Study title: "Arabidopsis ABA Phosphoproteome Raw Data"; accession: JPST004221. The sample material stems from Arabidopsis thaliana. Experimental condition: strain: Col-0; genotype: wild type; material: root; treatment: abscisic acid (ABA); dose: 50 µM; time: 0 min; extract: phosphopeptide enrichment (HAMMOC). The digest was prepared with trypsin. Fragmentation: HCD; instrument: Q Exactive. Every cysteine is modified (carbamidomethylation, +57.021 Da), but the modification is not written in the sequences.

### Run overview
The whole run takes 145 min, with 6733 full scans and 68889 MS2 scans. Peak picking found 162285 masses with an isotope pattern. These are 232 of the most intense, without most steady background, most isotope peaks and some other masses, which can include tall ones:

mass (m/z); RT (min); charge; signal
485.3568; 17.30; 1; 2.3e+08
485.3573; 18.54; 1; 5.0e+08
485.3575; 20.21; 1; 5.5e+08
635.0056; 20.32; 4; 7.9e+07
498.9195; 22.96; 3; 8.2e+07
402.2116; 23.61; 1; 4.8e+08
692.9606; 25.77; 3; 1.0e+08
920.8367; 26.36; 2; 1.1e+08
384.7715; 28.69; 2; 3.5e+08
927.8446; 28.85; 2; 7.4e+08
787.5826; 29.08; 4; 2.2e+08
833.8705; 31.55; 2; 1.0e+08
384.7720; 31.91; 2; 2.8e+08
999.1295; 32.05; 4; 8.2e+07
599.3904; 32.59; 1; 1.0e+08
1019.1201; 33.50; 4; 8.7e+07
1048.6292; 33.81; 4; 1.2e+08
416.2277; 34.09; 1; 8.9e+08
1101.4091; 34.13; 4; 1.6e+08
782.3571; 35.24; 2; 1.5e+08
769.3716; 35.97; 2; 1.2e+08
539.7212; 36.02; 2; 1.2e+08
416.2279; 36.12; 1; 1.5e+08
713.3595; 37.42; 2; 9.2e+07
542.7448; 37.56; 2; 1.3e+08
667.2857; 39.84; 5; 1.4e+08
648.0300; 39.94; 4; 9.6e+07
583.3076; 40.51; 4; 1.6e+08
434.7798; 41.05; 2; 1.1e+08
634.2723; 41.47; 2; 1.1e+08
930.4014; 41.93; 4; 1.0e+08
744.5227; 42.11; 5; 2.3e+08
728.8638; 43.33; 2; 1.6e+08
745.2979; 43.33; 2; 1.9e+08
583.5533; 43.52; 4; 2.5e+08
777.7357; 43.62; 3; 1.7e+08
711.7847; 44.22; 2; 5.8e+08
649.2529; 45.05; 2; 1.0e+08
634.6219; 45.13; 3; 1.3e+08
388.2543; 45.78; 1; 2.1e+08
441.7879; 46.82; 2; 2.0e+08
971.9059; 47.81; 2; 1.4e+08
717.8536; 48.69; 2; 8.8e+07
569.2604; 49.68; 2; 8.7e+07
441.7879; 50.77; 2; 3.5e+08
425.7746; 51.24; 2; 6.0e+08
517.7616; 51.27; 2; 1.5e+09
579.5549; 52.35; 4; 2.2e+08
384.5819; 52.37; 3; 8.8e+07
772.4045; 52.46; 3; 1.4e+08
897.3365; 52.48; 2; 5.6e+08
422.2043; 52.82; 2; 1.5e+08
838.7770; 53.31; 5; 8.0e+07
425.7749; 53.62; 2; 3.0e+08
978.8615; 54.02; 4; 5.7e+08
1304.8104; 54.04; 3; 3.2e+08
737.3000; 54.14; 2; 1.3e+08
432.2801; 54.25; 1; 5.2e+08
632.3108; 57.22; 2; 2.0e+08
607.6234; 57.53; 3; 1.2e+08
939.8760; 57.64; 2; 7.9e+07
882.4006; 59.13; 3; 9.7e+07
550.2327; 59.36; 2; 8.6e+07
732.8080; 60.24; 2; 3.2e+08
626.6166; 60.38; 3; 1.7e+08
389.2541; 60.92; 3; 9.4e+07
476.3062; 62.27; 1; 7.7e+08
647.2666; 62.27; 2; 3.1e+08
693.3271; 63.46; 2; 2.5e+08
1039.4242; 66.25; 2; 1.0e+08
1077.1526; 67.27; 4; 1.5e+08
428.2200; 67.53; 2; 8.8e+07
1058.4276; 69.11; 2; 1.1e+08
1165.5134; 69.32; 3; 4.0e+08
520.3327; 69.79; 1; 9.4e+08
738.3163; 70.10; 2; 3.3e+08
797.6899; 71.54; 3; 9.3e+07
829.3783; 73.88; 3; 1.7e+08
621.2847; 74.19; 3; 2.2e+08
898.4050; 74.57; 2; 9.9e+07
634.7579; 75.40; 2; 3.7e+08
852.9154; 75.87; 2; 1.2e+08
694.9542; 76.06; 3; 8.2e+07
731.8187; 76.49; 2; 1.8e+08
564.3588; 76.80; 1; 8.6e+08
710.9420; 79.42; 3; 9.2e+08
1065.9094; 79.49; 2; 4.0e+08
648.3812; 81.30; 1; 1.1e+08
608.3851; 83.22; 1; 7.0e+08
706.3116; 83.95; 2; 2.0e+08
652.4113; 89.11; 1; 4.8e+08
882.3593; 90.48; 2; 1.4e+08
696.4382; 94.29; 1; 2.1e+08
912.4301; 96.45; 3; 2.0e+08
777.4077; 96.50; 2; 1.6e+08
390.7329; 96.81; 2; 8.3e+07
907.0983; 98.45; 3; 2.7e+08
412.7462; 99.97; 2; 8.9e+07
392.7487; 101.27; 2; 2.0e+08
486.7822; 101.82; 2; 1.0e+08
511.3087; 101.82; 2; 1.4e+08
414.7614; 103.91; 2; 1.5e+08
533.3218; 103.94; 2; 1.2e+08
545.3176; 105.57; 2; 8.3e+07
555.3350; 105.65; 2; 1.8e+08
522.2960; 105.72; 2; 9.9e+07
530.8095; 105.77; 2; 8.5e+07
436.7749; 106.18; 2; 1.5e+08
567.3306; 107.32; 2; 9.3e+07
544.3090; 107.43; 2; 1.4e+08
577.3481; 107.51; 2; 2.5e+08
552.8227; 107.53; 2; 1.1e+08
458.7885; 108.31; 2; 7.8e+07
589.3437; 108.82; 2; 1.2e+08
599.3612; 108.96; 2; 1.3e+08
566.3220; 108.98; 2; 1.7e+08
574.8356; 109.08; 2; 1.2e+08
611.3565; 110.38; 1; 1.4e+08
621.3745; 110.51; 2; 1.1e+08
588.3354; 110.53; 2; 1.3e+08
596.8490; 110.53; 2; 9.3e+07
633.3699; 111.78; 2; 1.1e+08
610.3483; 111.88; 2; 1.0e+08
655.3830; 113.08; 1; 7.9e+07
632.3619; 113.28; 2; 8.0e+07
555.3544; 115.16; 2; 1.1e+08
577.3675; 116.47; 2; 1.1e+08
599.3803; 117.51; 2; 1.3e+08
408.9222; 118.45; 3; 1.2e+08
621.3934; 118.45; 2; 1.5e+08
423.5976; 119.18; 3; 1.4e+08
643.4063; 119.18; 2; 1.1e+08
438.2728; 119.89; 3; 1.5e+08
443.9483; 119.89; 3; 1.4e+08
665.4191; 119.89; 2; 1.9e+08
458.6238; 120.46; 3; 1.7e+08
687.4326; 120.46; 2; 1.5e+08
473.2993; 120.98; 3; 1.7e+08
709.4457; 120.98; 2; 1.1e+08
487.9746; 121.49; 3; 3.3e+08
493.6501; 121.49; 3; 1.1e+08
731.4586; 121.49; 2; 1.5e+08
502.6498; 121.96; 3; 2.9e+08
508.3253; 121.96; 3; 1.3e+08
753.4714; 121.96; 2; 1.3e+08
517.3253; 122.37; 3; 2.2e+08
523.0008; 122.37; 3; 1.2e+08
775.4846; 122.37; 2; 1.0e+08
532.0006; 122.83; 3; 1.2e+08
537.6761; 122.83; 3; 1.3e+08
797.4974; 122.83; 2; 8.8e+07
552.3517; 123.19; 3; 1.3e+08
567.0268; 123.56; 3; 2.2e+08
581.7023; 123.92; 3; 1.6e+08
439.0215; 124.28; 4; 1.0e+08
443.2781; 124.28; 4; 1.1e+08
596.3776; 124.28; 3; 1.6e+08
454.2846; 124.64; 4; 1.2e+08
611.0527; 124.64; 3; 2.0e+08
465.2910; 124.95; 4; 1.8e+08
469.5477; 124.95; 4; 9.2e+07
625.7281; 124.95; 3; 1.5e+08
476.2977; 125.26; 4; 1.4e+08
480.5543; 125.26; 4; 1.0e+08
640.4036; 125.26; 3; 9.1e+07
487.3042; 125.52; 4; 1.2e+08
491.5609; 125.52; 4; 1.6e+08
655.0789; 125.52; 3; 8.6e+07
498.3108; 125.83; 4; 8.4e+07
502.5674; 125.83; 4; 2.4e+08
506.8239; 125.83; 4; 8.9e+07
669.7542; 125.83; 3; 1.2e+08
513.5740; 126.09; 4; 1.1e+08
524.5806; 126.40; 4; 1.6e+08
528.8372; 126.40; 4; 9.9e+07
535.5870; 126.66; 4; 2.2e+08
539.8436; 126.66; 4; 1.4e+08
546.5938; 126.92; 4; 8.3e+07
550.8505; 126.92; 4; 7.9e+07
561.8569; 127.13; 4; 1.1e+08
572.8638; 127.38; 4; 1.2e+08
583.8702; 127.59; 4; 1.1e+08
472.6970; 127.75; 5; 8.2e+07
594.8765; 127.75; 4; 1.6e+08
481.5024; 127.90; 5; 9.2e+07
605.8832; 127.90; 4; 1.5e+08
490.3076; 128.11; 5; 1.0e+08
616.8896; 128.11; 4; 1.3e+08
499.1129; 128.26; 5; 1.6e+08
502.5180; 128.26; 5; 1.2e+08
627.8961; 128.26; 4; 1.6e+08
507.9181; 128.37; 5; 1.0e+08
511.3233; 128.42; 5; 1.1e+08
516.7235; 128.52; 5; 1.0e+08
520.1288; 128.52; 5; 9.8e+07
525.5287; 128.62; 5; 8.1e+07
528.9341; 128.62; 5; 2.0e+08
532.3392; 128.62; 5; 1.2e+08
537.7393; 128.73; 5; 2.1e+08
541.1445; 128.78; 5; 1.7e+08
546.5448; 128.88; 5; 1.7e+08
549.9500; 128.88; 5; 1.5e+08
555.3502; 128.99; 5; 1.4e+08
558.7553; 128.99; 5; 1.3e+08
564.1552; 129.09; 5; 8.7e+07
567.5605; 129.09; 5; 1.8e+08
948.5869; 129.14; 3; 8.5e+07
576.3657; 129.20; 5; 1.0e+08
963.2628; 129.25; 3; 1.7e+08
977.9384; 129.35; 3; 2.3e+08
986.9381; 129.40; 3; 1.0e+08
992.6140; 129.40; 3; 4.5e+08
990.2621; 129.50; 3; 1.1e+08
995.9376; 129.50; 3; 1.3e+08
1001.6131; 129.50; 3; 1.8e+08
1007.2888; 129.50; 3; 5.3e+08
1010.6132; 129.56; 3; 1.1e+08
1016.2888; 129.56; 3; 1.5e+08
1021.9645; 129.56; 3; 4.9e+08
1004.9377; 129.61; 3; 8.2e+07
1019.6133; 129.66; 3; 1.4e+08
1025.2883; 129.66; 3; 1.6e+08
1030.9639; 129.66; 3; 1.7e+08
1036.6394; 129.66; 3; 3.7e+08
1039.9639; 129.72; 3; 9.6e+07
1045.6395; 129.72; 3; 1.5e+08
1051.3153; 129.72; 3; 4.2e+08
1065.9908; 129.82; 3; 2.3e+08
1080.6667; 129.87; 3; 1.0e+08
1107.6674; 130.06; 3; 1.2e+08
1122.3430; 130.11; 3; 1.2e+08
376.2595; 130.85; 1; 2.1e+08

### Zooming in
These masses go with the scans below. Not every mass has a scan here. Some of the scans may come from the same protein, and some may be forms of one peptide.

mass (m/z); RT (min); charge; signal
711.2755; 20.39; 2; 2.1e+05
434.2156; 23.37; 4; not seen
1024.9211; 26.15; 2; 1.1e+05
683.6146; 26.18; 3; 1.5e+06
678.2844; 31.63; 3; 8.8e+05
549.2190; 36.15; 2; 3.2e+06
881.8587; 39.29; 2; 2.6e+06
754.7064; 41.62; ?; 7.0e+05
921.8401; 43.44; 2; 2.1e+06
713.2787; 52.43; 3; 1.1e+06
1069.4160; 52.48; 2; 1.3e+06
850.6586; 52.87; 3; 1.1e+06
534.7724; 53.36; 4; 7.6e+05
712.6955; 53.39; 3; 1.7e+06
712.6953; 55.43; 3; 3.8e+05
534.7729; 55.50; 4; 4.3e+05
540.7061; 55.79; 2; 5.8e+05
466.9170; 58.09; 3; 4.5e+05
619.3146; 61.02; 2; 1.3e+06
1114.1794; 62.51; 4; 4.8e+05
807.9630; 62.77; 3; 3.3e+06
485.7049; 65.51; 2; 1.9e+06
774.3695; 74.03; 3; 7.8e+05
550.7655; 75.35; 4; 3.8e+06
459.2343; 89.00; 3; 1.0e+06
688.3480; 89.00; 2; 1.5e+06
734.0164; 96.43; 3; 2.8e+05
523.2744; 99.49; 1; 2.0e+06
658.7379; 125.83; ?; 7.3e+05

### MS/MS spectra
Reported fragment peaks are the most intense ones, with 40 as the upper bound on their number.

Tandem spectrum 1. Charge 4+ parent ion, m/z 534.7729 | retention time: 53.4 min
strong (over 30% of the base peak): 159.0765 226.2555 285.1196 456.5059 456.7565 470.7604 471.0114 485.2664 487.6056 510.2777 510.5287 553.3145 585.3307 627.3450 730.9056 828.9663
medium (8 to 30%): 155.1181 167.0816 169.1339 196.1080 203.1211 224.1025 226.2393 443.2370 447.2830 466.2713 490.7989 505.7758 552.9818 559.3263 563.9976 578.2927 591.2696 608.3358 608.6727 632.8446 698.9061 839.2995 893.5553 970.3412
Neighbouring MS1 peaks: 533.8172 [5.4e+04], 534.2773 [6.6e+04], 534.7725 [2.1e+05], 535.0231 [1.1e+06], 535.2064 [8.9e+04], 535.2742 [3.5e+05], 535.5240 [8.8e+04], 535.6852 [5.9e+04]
Ions assigned: {"y8": 893.5553, "y8++": 447.2830, "y9++": 490.7989, "y10++": 559.3263, "y11++": 632.8446, "y13++": 730.9056, "y13+++": 487.6056, "y15++": 828.9663, "y15+++": 552.9818, "y16+++": 585.3307, "b2": 159.0765, "y13-CH4SO++": 698.9061, "b4-H3PO4": 285.1196, "b7-H3PO4": 578.2927, "precursor-H3PO4++++": 510.2777, "precursor-H3PO4++++ 13C": 510.5287, "y15+++ 13C": 553.3145}
Possible sequences: {"ASGS[+79.9663]PPVPVM[+15.9949]HSPPRPVTVK": "85%"}

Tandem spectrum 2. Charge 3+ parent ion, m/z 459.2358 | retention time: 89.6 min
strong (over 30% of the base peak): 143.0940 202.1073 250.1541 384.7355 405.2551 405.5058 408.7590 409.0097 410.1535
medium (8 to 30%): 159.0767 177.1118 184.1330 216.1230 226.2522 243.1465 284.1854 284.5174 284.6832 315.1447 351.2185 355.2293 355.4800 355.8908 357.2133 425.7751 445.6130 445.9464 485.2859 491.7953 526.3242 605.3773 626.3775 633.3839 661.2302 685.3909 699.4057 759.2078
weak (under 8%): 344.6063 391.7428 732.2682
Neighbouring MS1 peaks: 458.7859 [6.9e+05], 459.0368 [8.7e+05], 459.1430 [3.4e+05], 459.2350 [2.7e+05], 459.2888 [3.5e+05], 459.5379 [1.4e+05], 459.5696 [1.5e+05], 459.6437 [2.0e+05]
Ions assigned: {"y5": 605.3773}
Possible sequences: {"S[+79.9663]RSFVNFGLIR": "35%", "SRS[+79.9663]FVNFGLIR": "25%"}
The site of the modification is ambiguous.

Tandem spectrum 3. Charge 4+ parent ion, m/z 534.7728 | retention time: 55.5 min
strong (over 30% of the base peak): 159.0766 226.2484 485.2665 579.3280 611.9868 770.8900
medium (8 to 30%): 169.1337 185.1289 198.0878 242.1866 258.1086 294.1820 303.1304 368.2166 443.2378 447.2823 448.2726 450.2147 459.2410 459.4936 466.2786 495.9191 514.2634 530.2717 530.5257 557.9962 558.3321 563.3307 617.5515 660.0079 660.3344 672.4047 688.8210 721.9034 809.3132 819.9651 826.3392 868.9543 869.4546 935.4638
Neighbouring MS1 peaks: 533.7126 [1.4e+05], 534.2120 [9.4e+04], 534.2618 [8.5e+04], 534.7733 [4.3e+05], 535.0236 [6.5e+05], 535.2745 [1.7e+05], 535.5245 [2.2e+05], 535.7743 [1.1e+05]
Ions assigned: {"y8++": 447.2823, "y13++": 770.8900, "y13+++": 514.2634, "y15++": 868.9543, "y16+++": 611.9868, "y18+++": 660.0079, "b2": 159.0766, "b4": 303.1304, "y13-H3PO4++": 721.9034, "y15-H3PO4++": 819.9651, "b3-H2O": 198.0878, "precursor-H2O++++": 530.2717, "int PPV": 294.1820, "precursor-H2O++++ 13C": 530.5257, "y15++ 13C": 869.4546}
Possible sequences: {"ASGSPPVPVM[+15.9949]HS[+79.9663]PPRPVTVK": "90%"}

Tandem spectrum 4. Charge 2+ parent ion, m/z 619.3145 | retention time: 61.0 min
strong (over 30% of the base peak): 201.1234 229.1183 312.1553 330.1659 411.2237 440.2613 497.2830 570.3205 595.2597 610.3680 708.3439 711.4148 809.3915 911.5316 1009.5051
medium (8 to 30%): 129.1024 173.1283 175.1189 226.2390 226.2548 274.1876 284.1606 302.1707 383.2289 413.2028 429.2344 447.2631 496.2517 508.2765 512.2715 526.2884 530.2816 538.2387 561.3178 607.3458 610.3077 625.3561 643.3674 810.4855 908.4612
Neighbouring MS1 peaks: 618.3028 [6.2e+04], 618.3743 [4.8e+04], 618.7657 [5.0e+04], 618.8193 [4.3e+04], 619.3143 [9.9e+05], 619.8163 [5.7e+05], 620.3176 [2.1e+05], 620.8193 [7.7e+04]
Ions assigned: {"y1": 175.1189, "y2": 274.1876, "y4": 538.2387, "y5": 595.2597, "y6": 708.3439, "y7": 809.3915, "y8": 908.4612, "y9": 1009.5051, "b2": 229.1183, "b3": 330.1659, "b4": 429.2344, "b5": 530.2816, "b6": 643.3674, "y4-H3PO4": 440.2613, "y5-H3PO4": 497.2830, "y6-H3PO4": 610.3680, "y7-H3PO4": 711.4148, "y8-H3PO4": 810.4855, "y9-H3PO4": 911.5316, "y9-H2O++": 496.2517, "b3-H2O": 312.1553, "b4-H2O": 411.2237, "b5-H2O": 512.2715, "b6-H2O": 625.3561, "a2": 201.1234, "a3": 302.1707, "precursor-H3PO4++": 570.3205, "precursor-H2O++": 610.3077}
Possible sequences: {"VETVTLGPS[+79.9663]VR": "99%"}

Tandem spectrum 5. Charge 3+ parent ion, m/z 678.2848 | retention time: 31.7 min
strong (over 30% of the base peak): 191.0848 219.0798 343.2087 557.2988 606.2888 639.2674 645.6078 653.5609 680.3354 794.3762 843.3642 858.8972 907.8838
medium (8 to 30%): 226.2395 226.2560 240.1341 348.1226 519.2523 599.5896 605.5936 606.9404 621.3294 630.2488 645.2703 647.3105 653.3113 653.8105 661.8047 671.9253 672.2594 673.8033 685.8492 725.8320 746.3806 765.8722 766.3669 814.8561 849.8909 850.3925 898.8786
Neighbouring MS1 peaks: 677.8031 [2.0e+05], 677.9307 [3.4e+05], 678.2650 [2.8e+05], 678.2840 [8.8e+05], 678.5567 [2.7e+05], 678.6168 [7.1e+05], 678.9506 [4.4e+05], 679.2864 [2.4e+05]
Ions assigned: {"y3": 343.2087, "y5": 557.2988, "y10++": 606.2888, "y13++": 814.8561, "y14++": 843.3642, "y15++": 907.8838, "y15+++": 605.5936, "b2": 219.0798, "b3": 348.1226, "y11-H3PO4++": 621.3294, "y11-NH3++": 661.8047, "y12-H3PO4++": 685.8492, "y12-H2O++": 725.8320, "y13-H3PO4++": 765.8722, "y14-H3PO4++": 794.3762, "y15-H3PO4++": 858.8972, "y15-H2O++": 898.8786, "a2": 191.0848, "y13-H3PO4++ 13C": 766.3669}
Possible sequences: {"SMEGCEQPPRHS[+79.9663]VDAPR": "99%"}

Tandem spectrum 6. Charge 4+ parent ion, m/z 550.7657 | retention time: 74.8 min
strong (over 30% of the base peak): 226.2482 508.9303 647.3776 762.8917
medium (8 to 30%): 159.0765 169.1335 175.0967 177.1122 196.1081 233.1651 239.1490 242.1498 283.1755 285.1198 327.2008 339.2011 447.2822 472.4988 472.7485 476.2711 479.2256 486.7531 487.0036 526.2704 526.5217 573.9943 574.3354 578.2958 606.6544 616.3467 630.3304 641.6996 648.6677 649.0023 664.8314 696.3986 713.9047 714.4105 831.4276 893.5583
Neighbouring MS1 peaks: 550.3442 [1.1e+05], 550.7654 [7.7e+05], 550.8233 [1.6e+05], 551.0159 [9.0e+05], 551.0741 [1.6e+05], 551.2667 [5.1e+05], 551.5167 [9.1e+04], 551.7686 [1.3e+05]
Compared with scan 1, this peptide measures about 63.97 Da heavier. Recurring here: that scan's b2, y8 and y8++. Shifted by that mass, divided by the ion's charge: that scan's y11++ to 664.8314, y13++ to 762.8917, y13+++ to 508.9303, y16+++ to 606.6544.
Ions assigned: {"y8": 893.5583, "y8++": 447.2822, "y11++": 664.8314, "y13++": 762.8917, "y13+++": 508.9303, "y16+++": 606.6544, "b2": 159.0765, "y13-H3PO4++": 713.9047, "b4-H3PO4": 285.1198, "b6-H3PO4": 479.2256, "b7-H3PO4": 578.2958, "precursor-H3PO4++++": 526.2704, "precursor-H3PO4++++ 13C": 526.5217, "y13-H3PO4++ 13C": 714.4105}
Possible sequences: {"ASGS[+79.9663]PPVPVMHS[+79.9663]PPRPVTVK": "85%"}

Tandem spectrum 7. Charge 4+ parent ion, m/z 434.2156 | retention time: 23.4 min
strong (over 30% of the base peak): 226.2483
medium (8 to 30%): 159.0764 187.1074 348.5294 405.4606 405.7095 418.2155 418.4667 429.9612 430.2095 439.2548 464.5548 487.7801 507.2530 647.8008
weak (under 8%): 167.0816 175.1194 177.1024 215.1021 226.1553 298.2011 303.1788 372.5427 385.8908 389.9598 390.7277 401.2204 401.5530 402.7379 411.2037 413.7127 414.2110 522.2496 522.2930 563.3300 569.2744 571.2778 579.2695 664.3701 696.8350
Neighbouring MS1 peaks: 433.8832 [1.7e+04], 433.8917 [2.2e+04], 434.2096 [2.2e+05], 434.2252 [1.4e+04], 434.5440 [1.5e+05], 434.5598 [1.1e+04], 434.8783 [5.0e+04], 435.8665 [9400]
Ions assigned: {"y1": 175.1194, "y2": 303.1788, "y4": 569.2744, "y8++": 522.2496, "y9++": 579.2695, "y10++": 647.8008, "y11+++": 464.5548, "y12+++": 507.2530, "y13++++": 405.4606, "b2": 215.1021, "y3-H2O": 414.2110, "a2": 187.1074, "precursor-CH4SO++++": 418.2155, "precursor-NH3++++": 429.9612, "y13++++ 13C": 405.7095, "precursor-CH4SO++++ 13C": 418.4667, "precursor-NH3++++ 13C": 430.2095}
Possible sequences: {"DVKPHNVM[+15.9949]IDHEQR": "99%"}

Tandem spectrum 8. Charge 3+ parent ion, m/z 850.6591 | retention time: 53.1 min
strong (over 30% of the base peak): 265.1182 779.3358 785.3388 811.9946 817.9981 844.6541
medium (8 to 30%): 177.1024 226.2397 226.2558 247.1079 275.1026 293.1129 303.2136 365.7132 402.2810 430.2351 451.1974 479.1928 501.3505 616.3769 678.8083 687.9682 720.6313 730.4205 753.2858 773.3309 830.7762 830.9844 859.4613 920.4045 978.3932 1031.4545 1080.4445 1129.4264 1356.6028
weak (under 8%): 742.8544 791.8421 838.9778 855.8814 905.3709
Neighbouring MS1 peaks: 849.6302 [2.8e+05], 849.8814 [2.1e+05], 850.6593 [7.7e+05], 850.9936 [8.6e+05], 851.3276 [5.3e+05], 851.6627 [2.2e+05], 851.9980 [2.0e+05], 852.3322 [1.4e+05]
Ions assigned: {"y2": 303.2136, "y3": 402.2810, "y4": 501.3505, "y5": 616.3769, "y6": 730.4205, "y6++": 365.7132, "y7": 859.4613, "y7++": 430.2351, "y18++": 1129.4264, "y18+++": 753.2858, "b2": 293.1129, "y13-H3PO4++": 791.8421, "y16-H3PO4++": 978.3932, "y18-H3PO4++": 1080.4445, "b2-H2O": 275.1026, "b4-H2O": 479.1928, "a2": 265.1182, "precursor-H3PO4+++": 817.9981, "precursor-H2O+++": 844.6541}
Possible sequences: {"EYGFEEDKS[+79.9663]DS[+79.9663]EDENDVVRK": "90%"}

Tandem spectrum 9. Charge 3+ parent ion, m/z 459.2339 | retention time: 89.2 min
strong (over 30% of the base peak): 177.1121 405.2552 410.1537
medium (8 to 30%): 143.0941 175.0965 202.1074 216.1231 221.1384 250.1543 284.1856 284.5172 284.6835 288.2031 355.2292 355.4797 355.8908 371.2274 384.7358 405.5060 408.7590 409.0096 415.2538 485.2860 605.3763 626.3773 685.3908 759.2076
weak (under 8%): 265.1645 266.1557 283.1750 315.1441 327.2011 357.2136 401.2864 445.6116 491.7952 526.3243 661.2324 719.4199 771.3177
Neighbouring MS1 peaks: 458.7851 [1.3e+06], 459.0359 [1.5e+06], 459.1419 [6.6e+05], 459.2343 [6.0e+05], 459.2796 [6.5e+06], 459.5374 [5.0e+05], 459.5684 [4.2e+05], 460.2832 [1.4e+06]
Ions assigned: {"y2": 288.2031, "y3": 401.2864, "y5": 605.3763, "y6": 719.4199, "b6": 771.3177}
Possible sequences: {"S[+79.9663]RSFVNFGLIR": "50%", "SRS[+79.9663]FVNFGLIR": "40%"}
The site of the modification is ambiguous.

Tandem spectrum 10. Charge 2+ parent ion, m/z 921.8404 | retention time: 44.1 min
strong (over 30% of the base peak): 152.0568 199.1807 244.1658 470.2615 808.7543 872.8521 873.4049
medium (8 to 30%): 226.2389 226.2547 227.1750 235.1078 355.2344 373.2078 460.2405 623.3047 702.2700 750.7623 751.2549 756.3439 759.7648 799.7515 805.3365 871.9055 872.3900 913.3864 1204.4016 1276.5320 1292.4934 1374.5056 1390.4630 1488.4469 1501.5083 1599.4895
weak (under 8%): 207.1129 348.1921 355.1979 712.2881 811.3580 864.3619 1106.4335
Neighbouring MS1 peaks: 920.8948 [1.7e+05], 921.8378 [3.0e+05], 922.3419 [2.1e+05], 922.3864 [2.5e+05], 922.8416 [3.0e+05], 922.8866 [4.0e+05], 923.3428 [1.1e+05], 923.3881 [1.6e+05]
Ions assigned: {"y2": 244.1658, "y3": 373.2078, "y4": 460.2405, "y5": 623.3047, "y12": 1488.4469, "y13++": 808.7543, "b2": 227.1750, "b3": 355.2344, "y3-H2O": 355.1979, "y10-H3PO4": 1204.4016, "y12-H3PO4": 1390.4630, "y13-H3PO4++": 759.7648, "y13-H2O++": 799.7515, "a2": 199.1807, "precursor-H3PO4++": 872.8521}
Possible sequences: {"IIQGEDS[+79.9663]DS[+79.9663]DYSEPK": "98%"}

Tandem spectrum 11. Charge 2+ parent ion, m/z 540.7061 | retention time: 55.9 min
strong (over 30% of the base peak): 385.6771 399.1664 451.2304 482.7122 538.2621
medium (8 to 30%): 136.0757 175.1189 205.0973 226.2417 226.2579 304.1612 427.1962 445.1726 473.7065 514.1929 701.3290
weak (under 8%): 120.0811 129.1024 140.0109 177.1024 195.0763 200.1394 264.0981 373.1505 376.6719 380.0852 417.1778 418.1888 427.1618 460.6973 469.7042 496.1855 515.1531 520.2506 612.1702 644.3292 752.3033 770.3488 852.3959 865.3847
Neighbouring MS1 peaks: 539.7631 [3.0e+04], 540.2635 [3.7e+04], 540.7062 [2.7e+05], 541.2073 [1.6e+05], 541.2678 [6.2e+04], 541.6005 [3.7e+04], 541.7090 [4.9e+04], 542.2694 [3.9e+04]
Ions assigned: {"y1": 175.1189, "y2": 304.1612, "y3": 451.2304, "y4": 538.2621, "y5": 701.3290, "b3": 380.0852, "y4-H2O": 520.2506, "y6-H3PO4": 770.3488, "y6-H3PO4++": 385.6771, "b2-H2O": 195.0763, "b4-H3PO4": 445.1726, "b5-H2O": 612.1702, "imm. F": 120.0811, "imm. Y": 136.0757}
Possible sequences: {"[-17.0265]-QTS[+79.9663]YSFER": "85%", "[-17.0265]-QT[+79.9663]SYSFER": "15%"}
The site of the modification is ambiguous.

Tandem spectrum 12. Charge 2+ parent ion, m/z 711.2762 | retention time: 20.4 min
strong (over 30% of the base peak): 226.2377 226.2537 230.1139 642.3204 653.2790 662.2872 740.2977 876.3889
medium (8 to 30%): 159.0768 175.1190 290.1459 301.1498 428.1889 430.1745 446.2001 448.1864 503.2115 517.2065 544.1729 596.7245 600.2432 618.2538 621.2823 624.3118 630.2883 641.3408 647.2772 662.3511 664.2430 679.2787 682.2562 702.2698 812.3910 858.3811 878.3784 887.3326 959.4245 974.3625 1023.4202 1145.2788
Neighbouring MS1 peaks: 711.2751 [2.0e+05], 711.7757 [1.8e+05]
Ions assigned: {"y1": 175.1190, "y2": 290.1459, "y4": 544.1729, "y6": 740.2977, "y7": 887.3326, "y8": 974.3625, "y10++": 596.7245, "b2": 159.0768, "b3": 230.1139, "b4": 301.1498, "b5": 448.1864, "b7": 682.2562, "b9": 878.3784, "y4-H3PO4": 446.2001, "y6-H3PO4": 642.3204, "y8-H3PO4": 876.3889, "y9-H3PO4": 1023.4202, "b5-H2O": 430.1745, "b6-H2O": 517.2065, "b7-CH4SO": 618.2538, "b7-H2O": 664.2430, "precursor-H3PO4++": 662.2872, "precursor-CH4SO++": 679.2787, "precursor-H2O++": 702.2698}
Possible sequences: {"TGAAM[+15.9949]SM[+15.9949]PVSS[+79.9663]DR": "60%", "TGAAM[+15.9949]SM[+15.9949]PVS[+79.9663]SDR": "40%"}
The site of the modification is ambiguous.

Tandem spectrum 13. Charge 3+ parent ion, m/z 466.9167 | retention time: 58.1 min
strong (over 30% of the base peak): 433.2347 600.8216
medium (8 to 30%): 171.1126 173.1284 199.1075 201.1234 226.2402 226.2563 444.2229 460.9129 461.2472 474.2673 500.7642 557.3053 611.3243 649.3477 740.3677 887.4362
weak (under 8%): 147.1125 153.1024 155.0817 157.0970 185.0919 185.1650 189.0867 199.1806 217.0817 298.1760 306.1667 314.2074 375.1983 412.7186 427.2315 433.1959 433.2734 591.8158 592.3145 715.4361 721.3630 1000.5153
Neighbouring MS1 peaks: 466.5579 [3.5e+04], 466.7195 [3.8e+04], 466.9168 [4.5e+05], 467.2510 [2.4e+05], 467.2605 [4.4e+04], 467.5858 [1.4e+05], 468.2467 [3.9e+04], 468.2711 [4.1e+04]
Ions assigned: {"y1": 147.1125, "y3": 375.1983, "y4": 474.2673, "y5": 611.3243, "y5++": 306.1667, "y6": 740.3677, "y7": 887.4362, "y7++": 444.2229, "y8": 1000.5153, "y8++": 500.7642, "y9++": 557.3053, "y10++": 600.8216, "y11++": 649.3477, "y11+++": 433.2347, "b2": 199.1075, "y10-H2O++": 591.8158, "y10-NH3++": 592.3145, "a2": 171.1126, "precursor-H2O+++": 460.9129, "int PS-CO": 157.0970, "int SL-CO": 173.1284, "int PS": 185.0919, "int SL": 201.1234, "int PSL": 298.1760, "int SLI": 314.2074, "precursor-H2O+++ 13C": 461.2472}
Possible sequences: {"TPSLIFEHVNNK": "99%"}

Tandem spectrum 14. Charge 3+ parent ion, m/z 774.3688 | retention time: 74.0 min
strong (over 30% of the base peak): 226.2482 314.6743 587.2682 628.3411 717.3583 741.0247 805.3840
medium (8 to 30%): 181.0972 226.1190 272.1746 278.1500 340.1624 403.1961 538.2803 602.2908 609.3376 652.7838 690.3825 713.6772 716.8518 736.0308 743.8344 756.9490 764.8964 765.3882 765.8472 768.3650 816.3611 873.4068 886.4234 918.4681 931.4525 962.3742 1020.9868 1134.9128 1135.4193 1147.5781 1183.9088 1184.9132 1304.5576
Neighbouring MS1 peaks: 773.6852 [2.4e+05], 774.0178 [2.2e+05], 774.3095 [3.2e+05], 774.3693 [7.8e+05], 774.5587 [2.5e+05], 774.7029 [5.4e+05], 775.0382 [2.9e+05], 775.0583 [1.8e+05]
Ions assigned: {"y6": 690.3825, "y18+++": 736.0308, "b7": 873.4068, "b13++": 816.3611, "y10-H2O++": 587.2682, "b4-NH3++": 226.1190, "precursor-H2O+++": 768.3650}
Possible sequences: {"DRPVEFEKEEEQDPFGLEK": "60%", "KVNSSDNSVEEDVIPAGFEER": "15%"}
The evidence is split between these peptides.

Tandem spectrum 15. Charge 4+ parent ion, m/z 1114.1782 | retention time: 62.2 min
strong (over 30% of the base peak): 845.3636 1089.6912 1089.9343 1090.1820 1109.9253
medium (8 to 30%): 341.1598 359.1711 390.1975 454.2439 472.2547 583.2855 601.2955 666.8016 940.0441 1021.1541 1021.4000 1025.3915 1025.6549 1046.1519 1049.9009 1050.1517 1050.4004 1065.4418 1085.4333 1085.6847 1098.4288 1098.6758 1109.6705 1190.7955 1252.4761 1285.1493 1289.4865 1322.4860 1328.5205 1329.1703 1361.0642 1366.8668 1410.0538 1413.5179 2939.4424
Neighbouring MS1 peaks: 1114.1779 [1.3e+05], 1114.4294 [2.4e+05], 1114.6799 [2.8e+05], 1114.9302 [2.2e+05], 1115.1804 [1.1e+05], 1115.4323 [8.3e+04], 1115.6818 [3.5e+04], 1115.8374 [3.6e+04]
Ions assigned: {"y4": 390.1975, "y8": 845.3636, "y12++": 666.8016, "y24+++": 940.0441, "y33+++": 1285.1493, "y36++++": 1049.9009, "b3": 359.1711, "b4": 472.2547, "b5": 601.2955, "b3-H2O": 341.1598, "b4-H2O": 454.2439, "b5-H2O": 583.2855, "precursor-H3PO4++++": 1089.6912, "precursor-H2O++++": 1109.6705, "precursor-NH3++++": 1109.9253, "y36++++ 13C": 1050.1517, "y36++++ 13C2": 1050.4004, "precursor-H3PO4++++ 13C": 1089.9343, "precursor-H3PO4++++ 13C2": 1090.1820}
Possible sequences: {"AWTLEGES[+79.9663]DDEEGHPEEKS[+79.9663]ETEM[+15.9949]DVDEETKPENDGDAK": "30%", "AWTLEGES[+79.9663]DDEEGHPEEKSET[+79.9663]EM[+15.9949]DVDEETKPENDGDAK": "15%", "AWTLEGESDDEEGHPEEKS[+79.9663]ET[+79.9663]EM[+15.9949]DVDEETKPENDGDAK": "10%"}
The site of the modification is ambiguous.

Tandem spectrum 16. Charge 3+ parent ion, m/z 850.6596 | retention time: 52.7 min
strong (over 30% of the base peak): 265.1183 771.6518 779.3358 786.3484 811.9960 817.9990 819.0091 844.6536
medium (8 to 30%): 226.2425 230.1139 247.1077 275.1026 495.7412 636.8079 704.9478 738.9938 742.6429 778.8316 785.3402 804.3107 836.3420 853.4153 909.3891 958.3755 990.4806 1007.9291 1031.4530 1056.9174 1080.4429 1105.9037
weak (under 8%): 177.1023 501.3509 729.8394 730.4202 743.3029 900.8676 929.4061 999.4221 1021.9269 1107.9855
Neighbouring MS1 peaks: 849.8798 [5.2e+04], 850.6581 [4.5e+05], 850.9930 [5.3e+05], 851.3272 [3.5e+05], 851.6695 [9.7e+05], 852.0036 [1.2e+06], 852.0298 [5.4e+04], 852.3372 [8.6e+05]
Ions assigned: {"y4": 501.3509, "y6": 730.4202, "y18-H3PO4++": 1080.4429, "b2-H2O": 275.1026, "a2": 265.1183, "precursor-H3PO4+++": 817.9990, "precursor-H2O+++": 844.6536}
Possible sequences: {"EYGFEEDKS[+79.9663]DS[+79.9663]EDENDVVRK": "60%"}

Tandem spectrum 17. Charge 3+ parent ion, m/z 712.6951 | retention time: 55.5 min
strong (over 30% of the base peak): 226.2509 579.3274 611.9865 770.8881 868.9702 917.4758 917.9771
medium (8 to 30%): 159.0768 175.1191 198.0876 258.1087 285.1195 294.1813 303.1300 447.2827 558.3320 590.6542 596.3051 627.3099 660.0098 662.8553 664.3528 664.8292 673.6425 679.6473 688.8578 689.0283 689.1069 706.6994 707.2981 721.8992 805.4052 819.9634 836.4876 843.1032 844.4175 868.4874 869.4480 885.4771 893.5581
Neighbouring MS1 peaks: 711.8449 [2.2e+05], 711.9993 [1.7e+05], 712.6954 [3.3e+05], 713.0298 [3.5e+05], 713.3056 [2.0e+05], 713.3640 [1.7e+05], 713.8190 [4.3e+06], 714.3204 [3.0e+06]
Same neutral mass as scan 1, in a different charge state, but 2 min later. A modification may sit on another residue here, which would move the fragments between the two sites. Shared peaks include scan 1's b2, y8 and y8++.
Ions assigned: {"y8": 893.5581, "y8++": 447.2827, "y13++": 770.8881, "y16++": 917.4758, "y18+++": 660.0098, "b2": 159.0768, "b4": 303.1300, "b7": 596.3051, "y13-H3PO4++": 721.8992, "y15-H3PO4++": 819.9634, "y16-H3PO4++": 868.4874, "y16-CH4SO++": 885.4771, "b3-H2O": 198.0876, "b4-H2O": 285.1195, "int PPV": 294.1813, "y16++ 13C": 917.9771}
Possible sequences: {"ASGSPPVPVM[+15.9949]HS[+79.9663]PPRPVTVK": "90%"}

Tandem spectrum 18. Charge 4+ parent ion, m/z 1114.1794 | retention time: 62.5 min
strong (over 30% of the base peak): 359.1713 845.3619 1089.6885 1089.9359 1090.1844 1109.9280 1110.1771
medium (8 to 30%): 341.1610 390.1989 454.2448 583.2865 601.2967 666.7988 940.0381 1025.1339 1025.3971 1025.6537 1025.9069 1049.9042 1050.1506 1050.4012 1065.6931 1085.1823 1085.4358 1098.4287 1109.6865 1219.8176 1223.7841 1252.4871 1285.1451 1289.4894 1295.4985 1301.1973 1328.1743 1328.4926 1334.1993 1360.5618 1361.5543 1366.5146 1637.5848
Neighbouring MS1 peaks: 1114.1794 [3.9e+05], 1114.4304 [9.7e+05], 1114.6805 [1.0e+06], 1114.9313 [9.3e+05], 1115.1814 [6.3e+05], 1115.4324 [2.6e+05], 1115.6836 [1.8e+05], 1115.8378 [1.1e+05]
Ions assigned: {"y4": 390.1989, "y8": 845.3619, "y12++": 666.7988, "y24+++": 940.0381, "y33+++": 1285.1451, "y36++++": 1049.9042, "b3": 359.1713, "b5": 601.2967, "y24-H3PO4++": 1360.5618, "b3-H2O": 341.1610, "b4-H2O": 454.2448, "b5-H2O": 583.2865, "precursor-H3PO4++++": 1089.6885, "precursor-H2O++++": 1109.6865, "precursor-NH3++++": 1109.9280, "y36++++ 13C": 1050.1506, "y36++++ 13C2": 1050.4012, "precursor-H3PO4++++ 13C": 1089.9359, "precursor-H3PO4++++ 13C2": 1090.1844, "precursor-NH3++++ 13C": 1110.1771}
Possible sequences: {"AWTLEGES[+79.9663]DDEEGHPEEKS[+79.9663]ETEM[+15.9949]DVDEETKPENDGDAK": "30%", "AWTLEGES[+79.9663]DDEEGHPEEKSET[+79.9663]EM[+15.9949]DVDEETKPENDGDAK": "15%", "AWTLEGESDDEEGHPEEKS[+79.9663]ET[+79.9663]EM[+15.9949]DVDEETKPENDGDAK": "5%", "AWTLEGES[+79.9663]DDEEGHPEEKSETEM[+15.9949]DVDEET[+79.9663]KPENDGDAK": "5%"}
The site of the modification is ambiguous.

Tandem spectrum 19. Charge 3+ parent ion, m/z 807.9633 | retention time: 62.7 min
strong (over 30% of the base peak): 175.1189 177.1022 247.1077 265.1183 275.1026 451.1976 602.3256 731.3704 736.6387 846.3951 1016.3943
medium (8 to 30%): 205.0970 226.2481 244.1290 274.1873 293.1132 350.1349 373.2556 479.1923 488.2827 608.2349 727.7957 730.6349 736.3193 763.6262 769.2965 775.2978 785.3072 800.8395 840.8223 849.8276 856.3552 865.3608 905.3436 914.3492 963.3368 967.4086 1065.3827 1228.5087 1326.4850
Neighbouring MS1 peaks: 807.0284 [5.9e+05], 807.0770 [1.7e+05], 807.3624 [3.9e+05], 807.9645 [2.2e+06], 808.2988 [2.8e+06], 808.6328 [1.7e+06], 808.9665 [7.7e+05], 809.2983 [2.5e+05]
Against scan 8, the neutral mass is about 128.09 Da lighter. Recurring here: that scan's b2. Shifted by that mass: that scan's y3 to 274.1873 (y2 here), y4 to 373.2556 (y3 here), y5 to 488.2827 (y4 here), y6 to 602.3256 (y5 here), y7 to 731.3704 (y6 here).
Ions assigned: {"y1": 175.1189, "y2": 274.1873, "y3": 373.2556, "y4": 488.2827, "y5": 602.3256, "y6": 731.3704, "y7": 846.3951, "y15++": 963.3368, "y17++": 1065.3827, "b2": 293.1132, "b3": 350.1349, "y11-H3PO4": 1326.4850, "y12-H3PO4++": 727.7957, "y13-H3PO4++": 785.3072, "y14-H3PO4++": 849.8276, "y15-H3PO4++": 914.3492, "y17-H3PO4++": 1016.3943, "b2-H2O": 275.1026, "b4-H2O": 479.1923, "b5-H2O": 608.2349, "a2": 265.1183, "precursor-H3PO4+++": 775.2978, "int GF-CO": 177.1022, "int GF": 205.0970, "int DK": 244.1290}
Possible sequences: {"EYGFEEDKS[+79.9663]DS[+79.9663]EDENDVVR": "99%"}

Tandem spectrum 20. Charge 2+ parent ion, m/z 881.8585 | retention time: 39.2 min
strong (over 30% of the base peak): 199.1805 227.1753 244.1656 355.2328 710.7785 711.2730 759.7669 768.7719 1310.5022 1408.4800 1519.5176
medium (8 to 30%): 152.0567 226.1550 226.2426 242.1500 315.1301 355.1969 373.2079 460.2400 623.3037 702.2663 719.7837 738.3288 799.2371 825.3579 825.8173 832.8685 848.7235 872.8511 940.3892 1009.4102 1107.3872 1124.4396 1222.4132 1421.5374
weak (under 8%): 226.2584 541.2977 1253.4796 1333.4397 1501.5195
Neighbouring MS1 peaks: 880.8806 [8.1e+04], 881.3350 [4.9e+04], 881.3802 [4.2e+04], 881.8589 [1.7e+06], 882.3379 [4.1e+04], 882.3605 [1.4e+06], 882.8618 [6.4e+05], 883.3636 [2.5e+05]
Against scan 10, the neutral mass is about 79.96 Da lighter. Shared peaks include that scan's b2, b3, y2, y3, y4 and y5. Shifted by that mass, divided by the ion's charge: that scan's y12 to 1408.4800, y13++ to 768.7719.
Ions assigned: {"y2": 244.1656, "y3": 373.2079, "y4": 460.2400, "y5": 623.3037, "y6": 738.3288, "y7": 825.3579, "y8": 940.3892, "y9": 1107.3872, "y10": 1222.4132, "y12": 1408.4800, "y13++": 768.7719, "b2": 227.1753, "b3": 355.2328, "b5": 541.2977, "y2-H2O": 226.1550, "y3-H2O": 355.1969, "y9-H3PO4": 1009.4102, "y10-H3PO4": 1124.4396, "y11-H3PO4": 1253.4796, "y11-H2O": 1333.4397, "y12-H3PO4": 1310.5022, "y13-H3PO4++": 719.7837, "y13-H2O++": 759.7669, "a2": 199.1805, "precursor-H3PO4++": 832.8685, "precursor-H2O++": 872.8511, "int IQ": 242.1500, "int QGE": 315.1301}
Possible sequences: {"IIQGEDS[+79.9663]DSDYSEPK": "99%"}

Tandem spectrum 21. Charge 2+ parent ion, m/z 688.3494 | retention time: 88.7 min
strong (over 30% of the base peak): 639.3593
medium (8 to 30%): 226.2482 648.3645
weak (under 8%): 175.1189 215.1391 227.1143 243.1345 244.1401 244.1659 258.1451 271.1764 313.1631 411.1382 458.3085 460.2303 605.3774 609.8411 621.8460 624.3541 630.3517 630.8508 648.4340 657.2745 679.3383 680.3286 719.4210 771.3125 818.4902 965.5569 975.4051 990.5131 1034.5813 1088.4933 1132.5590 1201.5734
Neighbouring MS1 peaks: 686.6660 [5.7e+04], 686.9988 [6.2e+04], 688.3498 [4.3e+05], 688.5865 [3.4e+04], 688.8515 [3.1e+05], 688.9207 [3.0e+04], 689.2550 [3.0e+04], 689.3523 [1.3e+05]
Ions assigned: {"y1": 175.1189, "y4": 458.3085, "y5": 605.3774, "y6": 719.4210, "y7": 818.4902, "y8": 965.5569, "y9": 1132.5590, "b2": 244.1401, "b3": 411.1382, "b5": 657.2745, "b6": 771.3125, "b8": 975.4051, "b9": 1088.4933, "b10": 1201.5734, "y2-NH3": 271.1764, "y9-H3PO4": 1034.5813, "b2-NH3": 227.1143, "b3-H3PO4": 313.1631, "b4-H3PO4": 460.2303, "b9-H3PO4": 990.5131, "precursor-H3PO4++": 639.3593, "precursor-H2O++": 679.3383}
Possible sequences: {"SRS[+79.9663]FVNFGLIR": "99%"}

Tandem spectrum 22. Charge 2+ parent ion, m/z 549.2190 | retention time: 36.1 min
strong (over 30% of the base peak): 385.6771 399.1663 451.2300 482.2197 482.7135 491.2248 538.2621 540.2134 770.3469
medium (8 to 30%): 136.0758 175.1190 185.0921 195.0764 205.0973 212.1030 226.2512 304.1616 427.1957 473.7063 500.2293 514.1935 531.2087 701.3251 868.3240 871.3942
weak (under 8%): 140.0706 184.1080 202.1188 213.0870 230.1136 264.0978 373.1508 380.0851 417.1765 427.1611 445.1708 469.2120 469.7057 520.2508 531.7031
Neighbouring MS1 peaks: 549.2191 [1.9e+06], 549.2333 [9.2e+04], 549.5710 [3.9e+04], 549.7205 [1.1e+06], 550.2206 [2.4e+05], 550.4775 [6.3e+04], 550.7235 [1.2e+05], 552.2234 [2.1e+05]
Compared with scan 11, this peptide measures about 17.03 Da heavier. Recurring here: that scan's y1, y2, y3, y4 and y5.
Ions assigned: {"y1": 175.1190, "y2": 304.1616, "y3": 451.2300, "y4": 538.2621, "y5": 701.3251, "y6": 868.3240, "b2": 230.1136, "y4-H2O": 520.2508, "y6-H3PO4": 770.3469, "y6-H3PO4++": 385.6771, "y7-H3PO4": 871.3942, "b2-H2O": 212.1030, "b2-NH3": 213.0870, "b3-NH3": 380.0851, "a2": 202.1188, "precursor-H3PO4++": 500.2293, "precursor-H2O++": 540.2134, "imm. Y": 136.0758}
Possible sequences: {"QTS[+79.9663]YSFER": "99%"}

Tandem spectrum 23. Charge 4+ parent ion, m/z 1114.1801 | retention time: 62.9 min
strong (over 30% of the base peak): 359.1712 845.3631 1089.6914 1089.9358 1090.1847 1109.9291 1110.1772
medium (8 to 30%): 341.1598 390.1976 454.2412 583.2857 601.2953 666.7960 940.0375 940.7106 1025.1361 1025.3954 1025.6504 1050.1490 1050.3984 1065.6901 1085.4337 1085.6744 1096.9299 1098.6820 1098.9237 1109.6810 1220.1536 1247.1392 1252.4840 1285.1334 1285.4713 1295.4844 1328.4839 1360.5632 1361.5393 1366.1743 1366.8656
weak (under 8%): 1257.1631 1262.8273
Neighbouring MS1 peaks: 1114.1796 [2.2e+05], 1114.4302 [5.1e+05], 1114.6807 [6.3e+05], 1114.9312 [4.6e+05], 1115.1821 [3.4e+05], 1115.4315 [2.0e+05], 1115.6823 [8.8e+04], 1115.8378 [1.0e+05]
Ions assigned: {"y4": 390.1976, "y8": 845.3631, "y12++": 666.7960, "y24+++": 940.0375, "y33+++": 1285.1334, "b3": 359.1712, "b5": 601.2953, "y24-H3PO4++": 1360.5632, "b3-H2O": 341.1598, "b4-H2O": 454.2412, "b5-H2O": 583.2857, "precursor-H3PO4++++": 1089.6914, "precursor-H2O++++": 1109.6810, "precursor-NH3++++": 1109.9291, "precursor-H3PO4++++ 13C": 1089.9358, "precursor-H3PO4++++ 13C2": 1090.1847, "precursor-NH3++++ 13C": 1110.1772, "y33+++ 13C": 1285.4713}
Possible sequences: {"AWTLEGES[+79.9663]DDEEGHPEEKS[+79.9663]ETEM[+15.9949]DVDEETKPENDGDAK": "30%", "AWTLEGES[+79.9663]DDEEGHPEEKSET[+79.9663]EM[+15.9949]DVDEETKPENDGDAK": "15%", "AWTLEGES[+79.9663]DDEEGHPEEKSETEM[+15.9949]DVDEET[+79.9663]KPENDGDAK": "5%", "AWTLEGESDDEEGHPEEKS[+79.9663]ET[+79.9663]EM[+15.9949]DVDEETKPENDGDAK": "5%"}
The site of the modification is ambiguous.

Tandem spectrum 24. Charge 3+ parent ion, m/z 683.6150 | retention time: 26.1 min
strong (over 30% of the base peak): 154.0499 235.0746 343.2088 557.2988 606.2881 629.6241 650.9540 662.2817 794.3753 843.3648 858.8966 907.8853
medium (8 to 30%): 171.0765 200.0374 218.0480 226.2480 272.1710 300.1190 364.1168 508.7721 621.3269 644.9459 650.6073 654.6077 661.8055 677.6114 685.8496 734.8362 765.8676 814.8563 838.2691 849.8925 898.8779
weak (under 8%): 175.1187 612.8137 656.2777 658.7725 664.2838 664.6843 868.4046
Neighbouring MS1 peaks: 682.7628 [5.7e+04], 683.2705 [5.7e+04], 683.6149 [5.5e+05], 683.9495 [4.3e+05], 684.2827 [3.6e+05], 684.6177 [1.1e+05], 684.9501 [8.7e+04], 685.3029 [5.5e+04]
Relative to scan 5, the neutral mass is about 15.99 Da heavier. The peaks in common include scan 5's y3, y5, y10++, y13++, y14++ and y15++. Shifted by that mass: scan 5's b2 to 235.0746, b3 to 364.1168.
Ions assigned: {"y1": 175.1187, "y2": 272.1710, "y3": 343.2088, "y5": 557.2988, "y10++": 606.2881, "y12++": 734.8362, "y13++": 814.8563, "y14++": 843.3648, "y15++": 907.8853, "y16+++": 654.6077, "b2": 235.0746, "b3": 364.1168, "b7": 838.2691, "y9-H3PO4++": 508.7721, "y11-H3PO4++": 621.3269, "y11-NH3++": 661.8055, "y12-H3PO4++": 685.8496, "y13-H3PO4++": 765.8676, "y14-H3PO4++": 794.3753, "y15-H3PO4++": 858.8966, "y15-H2O++": 898.8779, "b2-CH4SO": 171.0765, "b3-CH4SO": 300.1190, "precursor-H3PO4+++": 650.9540, "precursor-CH4SO+++": 662.2817, "precursor-H2O+++": 677.6114}
Possible sequences: {"SM[+15.9949]EGCEQPPRHS[+79.9663]VDAPR": "99%"}

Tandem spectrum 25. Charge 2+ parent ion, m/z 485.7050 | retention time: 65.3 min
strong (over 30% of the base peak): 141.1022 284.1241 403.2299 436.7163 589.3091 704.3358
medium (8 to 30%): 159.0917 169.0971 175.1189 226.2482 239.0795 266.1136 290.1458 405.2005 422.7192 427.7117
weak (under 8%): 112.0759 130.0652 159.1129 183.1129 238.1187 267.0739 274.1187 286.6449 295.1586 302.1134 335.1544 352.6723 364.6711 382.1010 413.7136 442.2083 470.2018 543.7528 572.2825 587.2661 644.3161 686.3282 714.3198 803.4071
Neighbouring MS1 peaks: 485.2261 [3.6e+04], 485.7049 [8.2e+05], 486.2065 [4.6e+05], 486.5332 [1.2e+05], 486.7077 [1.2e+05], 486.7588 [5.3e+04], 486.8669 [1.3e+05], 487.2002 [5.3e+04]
Ions assigned: {"y1": 175.1189, "y2": 290.1458, "y3": 403.2299, "y4": 589.3091, "y4++": 295.1586, "y5": 704.3358, "y5++": 352.6723, "y6": 803.4071, "b2": 267.0739, "b3": 382.1010, "y4-NH3": 572.2825, "y4-NH3++": 286.6449, "y5-H2O": 686.3282, "b2-H3PO4": 169.0971, "b3-H3PO4": 284.1241, "b4-H3PO4": 470.2018, "a2": 239.0795, "precursor-H3PO4++": 436.7163, "int DW-CO": 274.1187, "int DW": 302.1134, "imm. W": 159.0917}
Possible sequences: {"S[+79.9663]VDWLDR": "98%"}

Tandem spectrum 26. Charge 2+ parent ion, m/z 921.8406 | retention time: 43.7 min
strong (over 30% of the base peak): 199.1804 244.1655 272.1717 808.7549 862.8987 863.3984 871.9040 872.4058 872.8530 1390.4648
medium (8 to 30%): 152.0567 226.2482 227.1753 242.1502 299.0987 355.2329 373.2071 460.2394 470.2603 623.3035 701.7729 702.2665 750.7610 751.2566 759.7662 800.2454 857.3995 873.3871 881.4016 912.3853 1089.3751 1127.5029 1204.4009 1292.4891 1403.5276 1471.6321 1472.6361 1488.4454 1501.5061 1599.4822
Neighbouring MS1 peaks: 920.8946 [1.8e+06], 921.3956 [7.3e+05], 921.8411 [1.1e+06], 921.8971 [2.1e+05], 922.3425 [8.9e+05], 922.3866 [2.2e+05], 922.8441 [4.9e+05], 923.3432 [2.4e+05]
Same precursor as scan 10 and at about the same time. Recurring here: scan 10's b2, b3, y2, y3, y4, y5, y12 and y13++.
Ions assigned: {"y2": 244.1655, "y3": 373.2071, "y4": 460.2394, "y5": 623.3035, "y12": 1488.4454, "y13++": 808.7549, "b2": 227.1753, "b3": 355.2329, "y9-H3PO4": 1089.3751, "y10-H3PO4": 1204.4009, "y12-H3PO4": 1390.4648, "y13-H3PO4++": 759.7662, "y13-NH3++": 800.2454, "a2": 199.1804, "precursor-H3PO4++": 872.8530, "int IQ": 242.1502}
Possible sequences: {"IIQGEDS[+79.9663]DS[+79.9663]DYSEPK": "98%"}

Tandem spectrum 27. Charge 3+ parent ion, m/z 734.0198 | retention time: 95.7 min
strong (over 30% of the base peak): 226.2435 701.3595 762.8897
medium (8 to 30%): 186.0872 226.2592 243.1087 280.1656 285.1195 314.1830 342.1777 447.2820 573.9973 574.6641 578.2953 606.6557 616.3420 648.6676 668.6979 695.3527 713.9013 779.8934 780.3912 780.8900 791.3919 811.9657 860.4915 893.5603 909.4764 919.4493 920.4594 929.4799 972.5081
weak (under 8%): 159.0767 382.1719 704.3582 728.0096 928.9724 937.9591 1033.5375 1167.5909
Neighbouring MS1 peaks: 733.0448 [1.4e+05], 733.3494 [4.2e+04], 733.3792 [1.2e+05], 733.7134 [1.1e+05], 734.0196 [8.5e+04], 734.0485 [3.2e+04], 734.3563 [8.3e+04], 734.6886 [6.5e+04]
Same neutral mass as scan 6, at another charge, but 21 min later. The peaks in common include that scan's b2, y8, y8++ and y13++.
Ions assigned: {"y8": 893.5603, "y8++": 447.2820, "y13++": 762.8897, "y16++": 909.4764, "b2": 159.0767, "y13-H3PO4++": 713.9013, "y15-H3PO4++": 811.9657, "y16-H3PO4++": 860.4915, "y18-H3PO4++": 972.5081, "b4-H3PO4": 285.1195, "b5-H3PO4": 382.1719, "b7-H3PO4": 578.2953, "precursor-H3PO4+++": 701.3595, "precursor-H2O+++": 728.0096}
Possible sequences: {"ASGS[+79.9663]PPVPVMHS[+79.9663]PPRPVTVK": "90%"}
Likely interfering peptide: NAGVPTVPGSDGLLQSTEEAVR (3+), giving b2 186.0872, b3 243.1087, b4 342.1777, y6 704.3582, y7 791.3919, y8 919.4493

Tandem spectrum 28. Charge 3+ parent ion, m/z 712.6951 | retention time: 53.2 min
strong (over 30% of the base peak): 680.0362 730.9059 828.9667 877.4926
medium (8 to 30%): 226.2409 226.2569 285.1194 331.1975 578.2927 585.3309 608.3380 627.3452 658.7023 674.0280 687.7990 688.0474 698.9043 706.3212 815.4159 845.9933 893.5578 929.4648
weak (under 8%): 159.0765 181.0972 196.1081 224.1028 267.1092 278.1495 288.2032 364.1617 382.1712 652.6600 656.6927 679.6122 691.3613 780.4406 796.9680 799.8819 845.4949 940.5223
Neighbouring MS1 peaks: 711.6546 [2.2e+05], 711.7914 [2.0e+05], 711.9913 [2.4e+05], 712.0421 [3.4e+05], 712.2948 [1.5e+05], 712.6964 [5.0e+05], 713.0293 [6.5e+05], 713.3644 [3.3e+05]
The same neutral mass as scan 1, in a different charge state and at about the same time. Shared peaks include that scan's b2, y8, y13++ and y15++.
Ions assigned: {"y8": 893.5578, "y13++": 730.9059, "y14++": 780.4406, "y15++": 828.9667, "y16++": 877.4926, "b2": 159.0765, "y13-CH4SO++": 698.9043, "y15-CH4SO++": 796.9680, "y16-CH4SO++": 845.4949, "y18-H3PO4++": 940.5223, "b4-H3PO4": 285.1194, "b5-H3PO4": 382.1712, "b7-H3PO4": 578.2927, "precursor-H3PO4+++": 680.0362, "precursor-CH4SO+++": 691.3613, "y16-CH4SO++ 13C": 845.9933}
Possible sequences: {"ASGS[+79.9663]PPVPVM[+15.9949]HSPPRPVTVK": "90%"}

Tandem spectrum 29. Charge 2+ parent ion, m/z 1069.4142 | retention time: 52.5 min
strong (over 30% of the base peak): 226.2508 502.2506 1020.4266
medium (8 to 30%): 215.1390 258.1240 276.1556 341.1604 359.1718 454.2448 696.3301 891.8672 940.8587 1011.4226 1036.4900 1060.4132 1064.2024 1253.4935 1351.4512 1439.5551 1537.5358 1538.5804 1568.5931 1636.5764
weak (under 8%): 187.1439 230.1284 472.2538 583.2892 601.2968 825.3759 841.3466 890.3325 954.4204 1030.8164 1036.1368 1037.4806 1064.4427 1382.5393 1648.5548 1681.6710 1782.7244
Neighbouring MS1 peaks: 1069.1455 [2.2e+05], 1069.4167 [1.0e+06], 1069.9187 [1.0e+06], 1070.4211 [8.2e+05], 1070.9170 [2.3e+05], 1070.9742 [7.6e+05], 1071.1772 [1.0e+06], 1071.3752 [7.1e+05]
Ions assigned: {"y2": 276.1556, "y4": 502.2506, "y6": 696.3301, "y7": 825.3759, "y8": 954.4204, "y13": 1537.5358, "y15++": 890.3325, "y16++": 940.8587, "b2": 258.1240, "b3": 359.1718, "b4": 472.2538, "b5": 601.2968, "b14": 1636.5764, "y11-H3PO4": 1253.4935, "y12-H3PO4": 1382.5393, "y13-H3PO4": 1439.5551, "y14-H3PO4": 1568.5931, "y14-H2O": 1648.5548, "y15-H3PO4": 1681.6710, "y15-H3PO4++": 841.3466, "y16-H3PO4": 1782.7244, "y16-H3PO4++": 891.8672, "b3-H2O": 341.1604, "b4-H2O": 454.2448, "b5-H2O": 583.2892, "a2": 230.1284, "precursor-H3PO4++": 1020.4266, "precursor-H2O++": 1060.4132, "int TL-CO": 187.1439, "int TL": 215.1390}
Possible sequences: {"AWTLEGES[+79.9663]DDEEGHPEEK": "99%"}

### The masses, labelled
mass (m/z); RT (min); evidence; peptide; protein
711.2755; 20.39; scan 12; TGAAM[+15.9949]SM[+15.9949]PVSS[+79.9663]DR (site uncertain); SKIP
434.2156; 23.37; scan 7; DVKPHNVM[+15.9949]IDHEQR; CKA4
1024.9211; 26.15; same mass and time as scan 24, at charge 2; SM[+15.9949]EGCEQPPRHS[+79.9663]VDAPR; hypothetical protein (A0A654FSL2)
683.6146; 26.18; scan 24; SM[+15.9949]EGCEQPPRHS[+79.9663]VDAPR; hypothetical protein (A0A654FSL2)
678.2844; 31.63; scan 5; SMEGCEQPPRHS[+79.9663]VDAPR; hypothetical protein (A0A654FSL2)
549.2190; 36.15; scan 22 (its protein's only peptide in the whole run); QTS[+79.9663]YSFER; RH24 (rests on one peptide)
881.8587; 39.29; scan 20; IIQGEDS[+79.9663]DSDYSEPK; RH42 (or a close relative)
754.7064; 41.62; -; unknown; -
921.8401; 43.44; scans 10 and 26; IIQGEDS[+79.9663]DS[+79.9663]DYSEPK; RH42 (or a close relative)
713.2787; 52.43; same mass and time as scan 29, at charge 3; AWTLEGES[+79.9663]DDEEGHPEEK; RH42
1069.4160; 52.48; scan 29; AWTLEGES[+79.9663]DDEEGHPEEK; RH42
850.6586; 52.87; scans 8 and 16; EYGFEEDKS[+79.9663]DS[+79.9663]EDENDVVRK; RH42
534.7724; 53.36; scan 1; ASGS[+79.9663]PPVPVM[+15.9949]HSPPRPVTVK; SKIP
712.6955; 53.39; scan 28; ASGS[+79.9663]PPVPVM[+15.9949]HSPPRPVTVK; SKIP
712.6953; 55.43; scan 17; ASGSPPVPVM[+15.9949]HS[+79.9663]PPRPVTVK; SKIP
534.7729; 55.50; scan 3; ASGSPPVPVM[+15.9949]HS[+79.9663]PPRPVTVK; SKIP
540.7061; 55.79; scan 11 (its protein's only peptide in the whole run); [-17.0265]-QTS[+79.9663]YSFER (site uncertain); RH24 (rests on one peptide)
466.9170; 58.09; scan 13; TPSLIFEHVNNK; CKA4
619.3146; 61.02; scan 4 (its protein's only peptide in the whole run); VETVTLGPS[+79.9663]VR; RPS14B (rests on one peptide)
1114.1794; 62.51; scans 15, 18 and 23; AWTLEGES[+79.9663]DDEEGHPEEKS[+79.9663]ETEM[+15.9949]DVDEETKPENDGDAK (only a guess); RH42, if the peptide is right
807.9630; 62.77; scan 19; EYGFEEDKS[+79.9663]DS[+79.9663]EDENDVVR; RH42
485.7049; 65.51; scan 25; S[+79.9663]VDWLDR; hypothetical protein (A0A654FSL2)
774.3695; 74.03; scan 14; DRPVEFEKEEEQDPFGLEK (uncertain); SKIP, if the peptide is right
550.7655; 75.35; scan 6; ASGS[+79.9663]PPVPVMHS[+79.9663]PPRPVTVK; SKIP
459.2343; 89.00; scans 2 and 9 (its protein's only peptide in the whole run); S[+79.9663]RSFVNFGLIR (site uncertain); ACR5 (rests on one peptide)
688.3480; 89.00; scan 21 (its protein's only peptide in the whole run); SRS[+79.9663]FVNFGLIR; ACR5 (rests on one peptide)
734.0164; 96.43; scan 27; ASGS[+79.9663]PPVPVMHS[+79.9663]PPRPVTVK; SKIP
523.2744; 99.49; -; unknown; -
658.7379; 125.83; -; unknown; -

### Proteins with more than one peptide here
- Scans 1, 3, 6, 12, 17, 27 and 28: 2 peptides of SNW/SKI-interacting protein (SKIP, O80653). These scans cover residues 232-251 and 347-359 of its 613 residues. Scan 14 may belong here too.
- Scans 5, 24 and 25: 2 peptides of hypothetical protein (At4g24760, A0A654FSL2). These scans cover residues 276-292 and 354-360 of its 365 residues.
- Scans 7 and 13: 2 peptides of Casein kinase II subunit alpha-4, chloroplastic (CKA4, O64816). These scans cover residues 201-212 and 249-262 of its 432 residues.
- Scans 8, 10, 19, 20, 26 and 29: 4 peptides of DEAD-box ATP-dependent RNA helicase 42 (RH42, Q8H0U8). These scans cover residues 317-334, 436-450 and 954-973 of its 1166 residues. 1 of the peptides could also come from a close relative. Scans 15, 16, 18 and 23 may belong here too.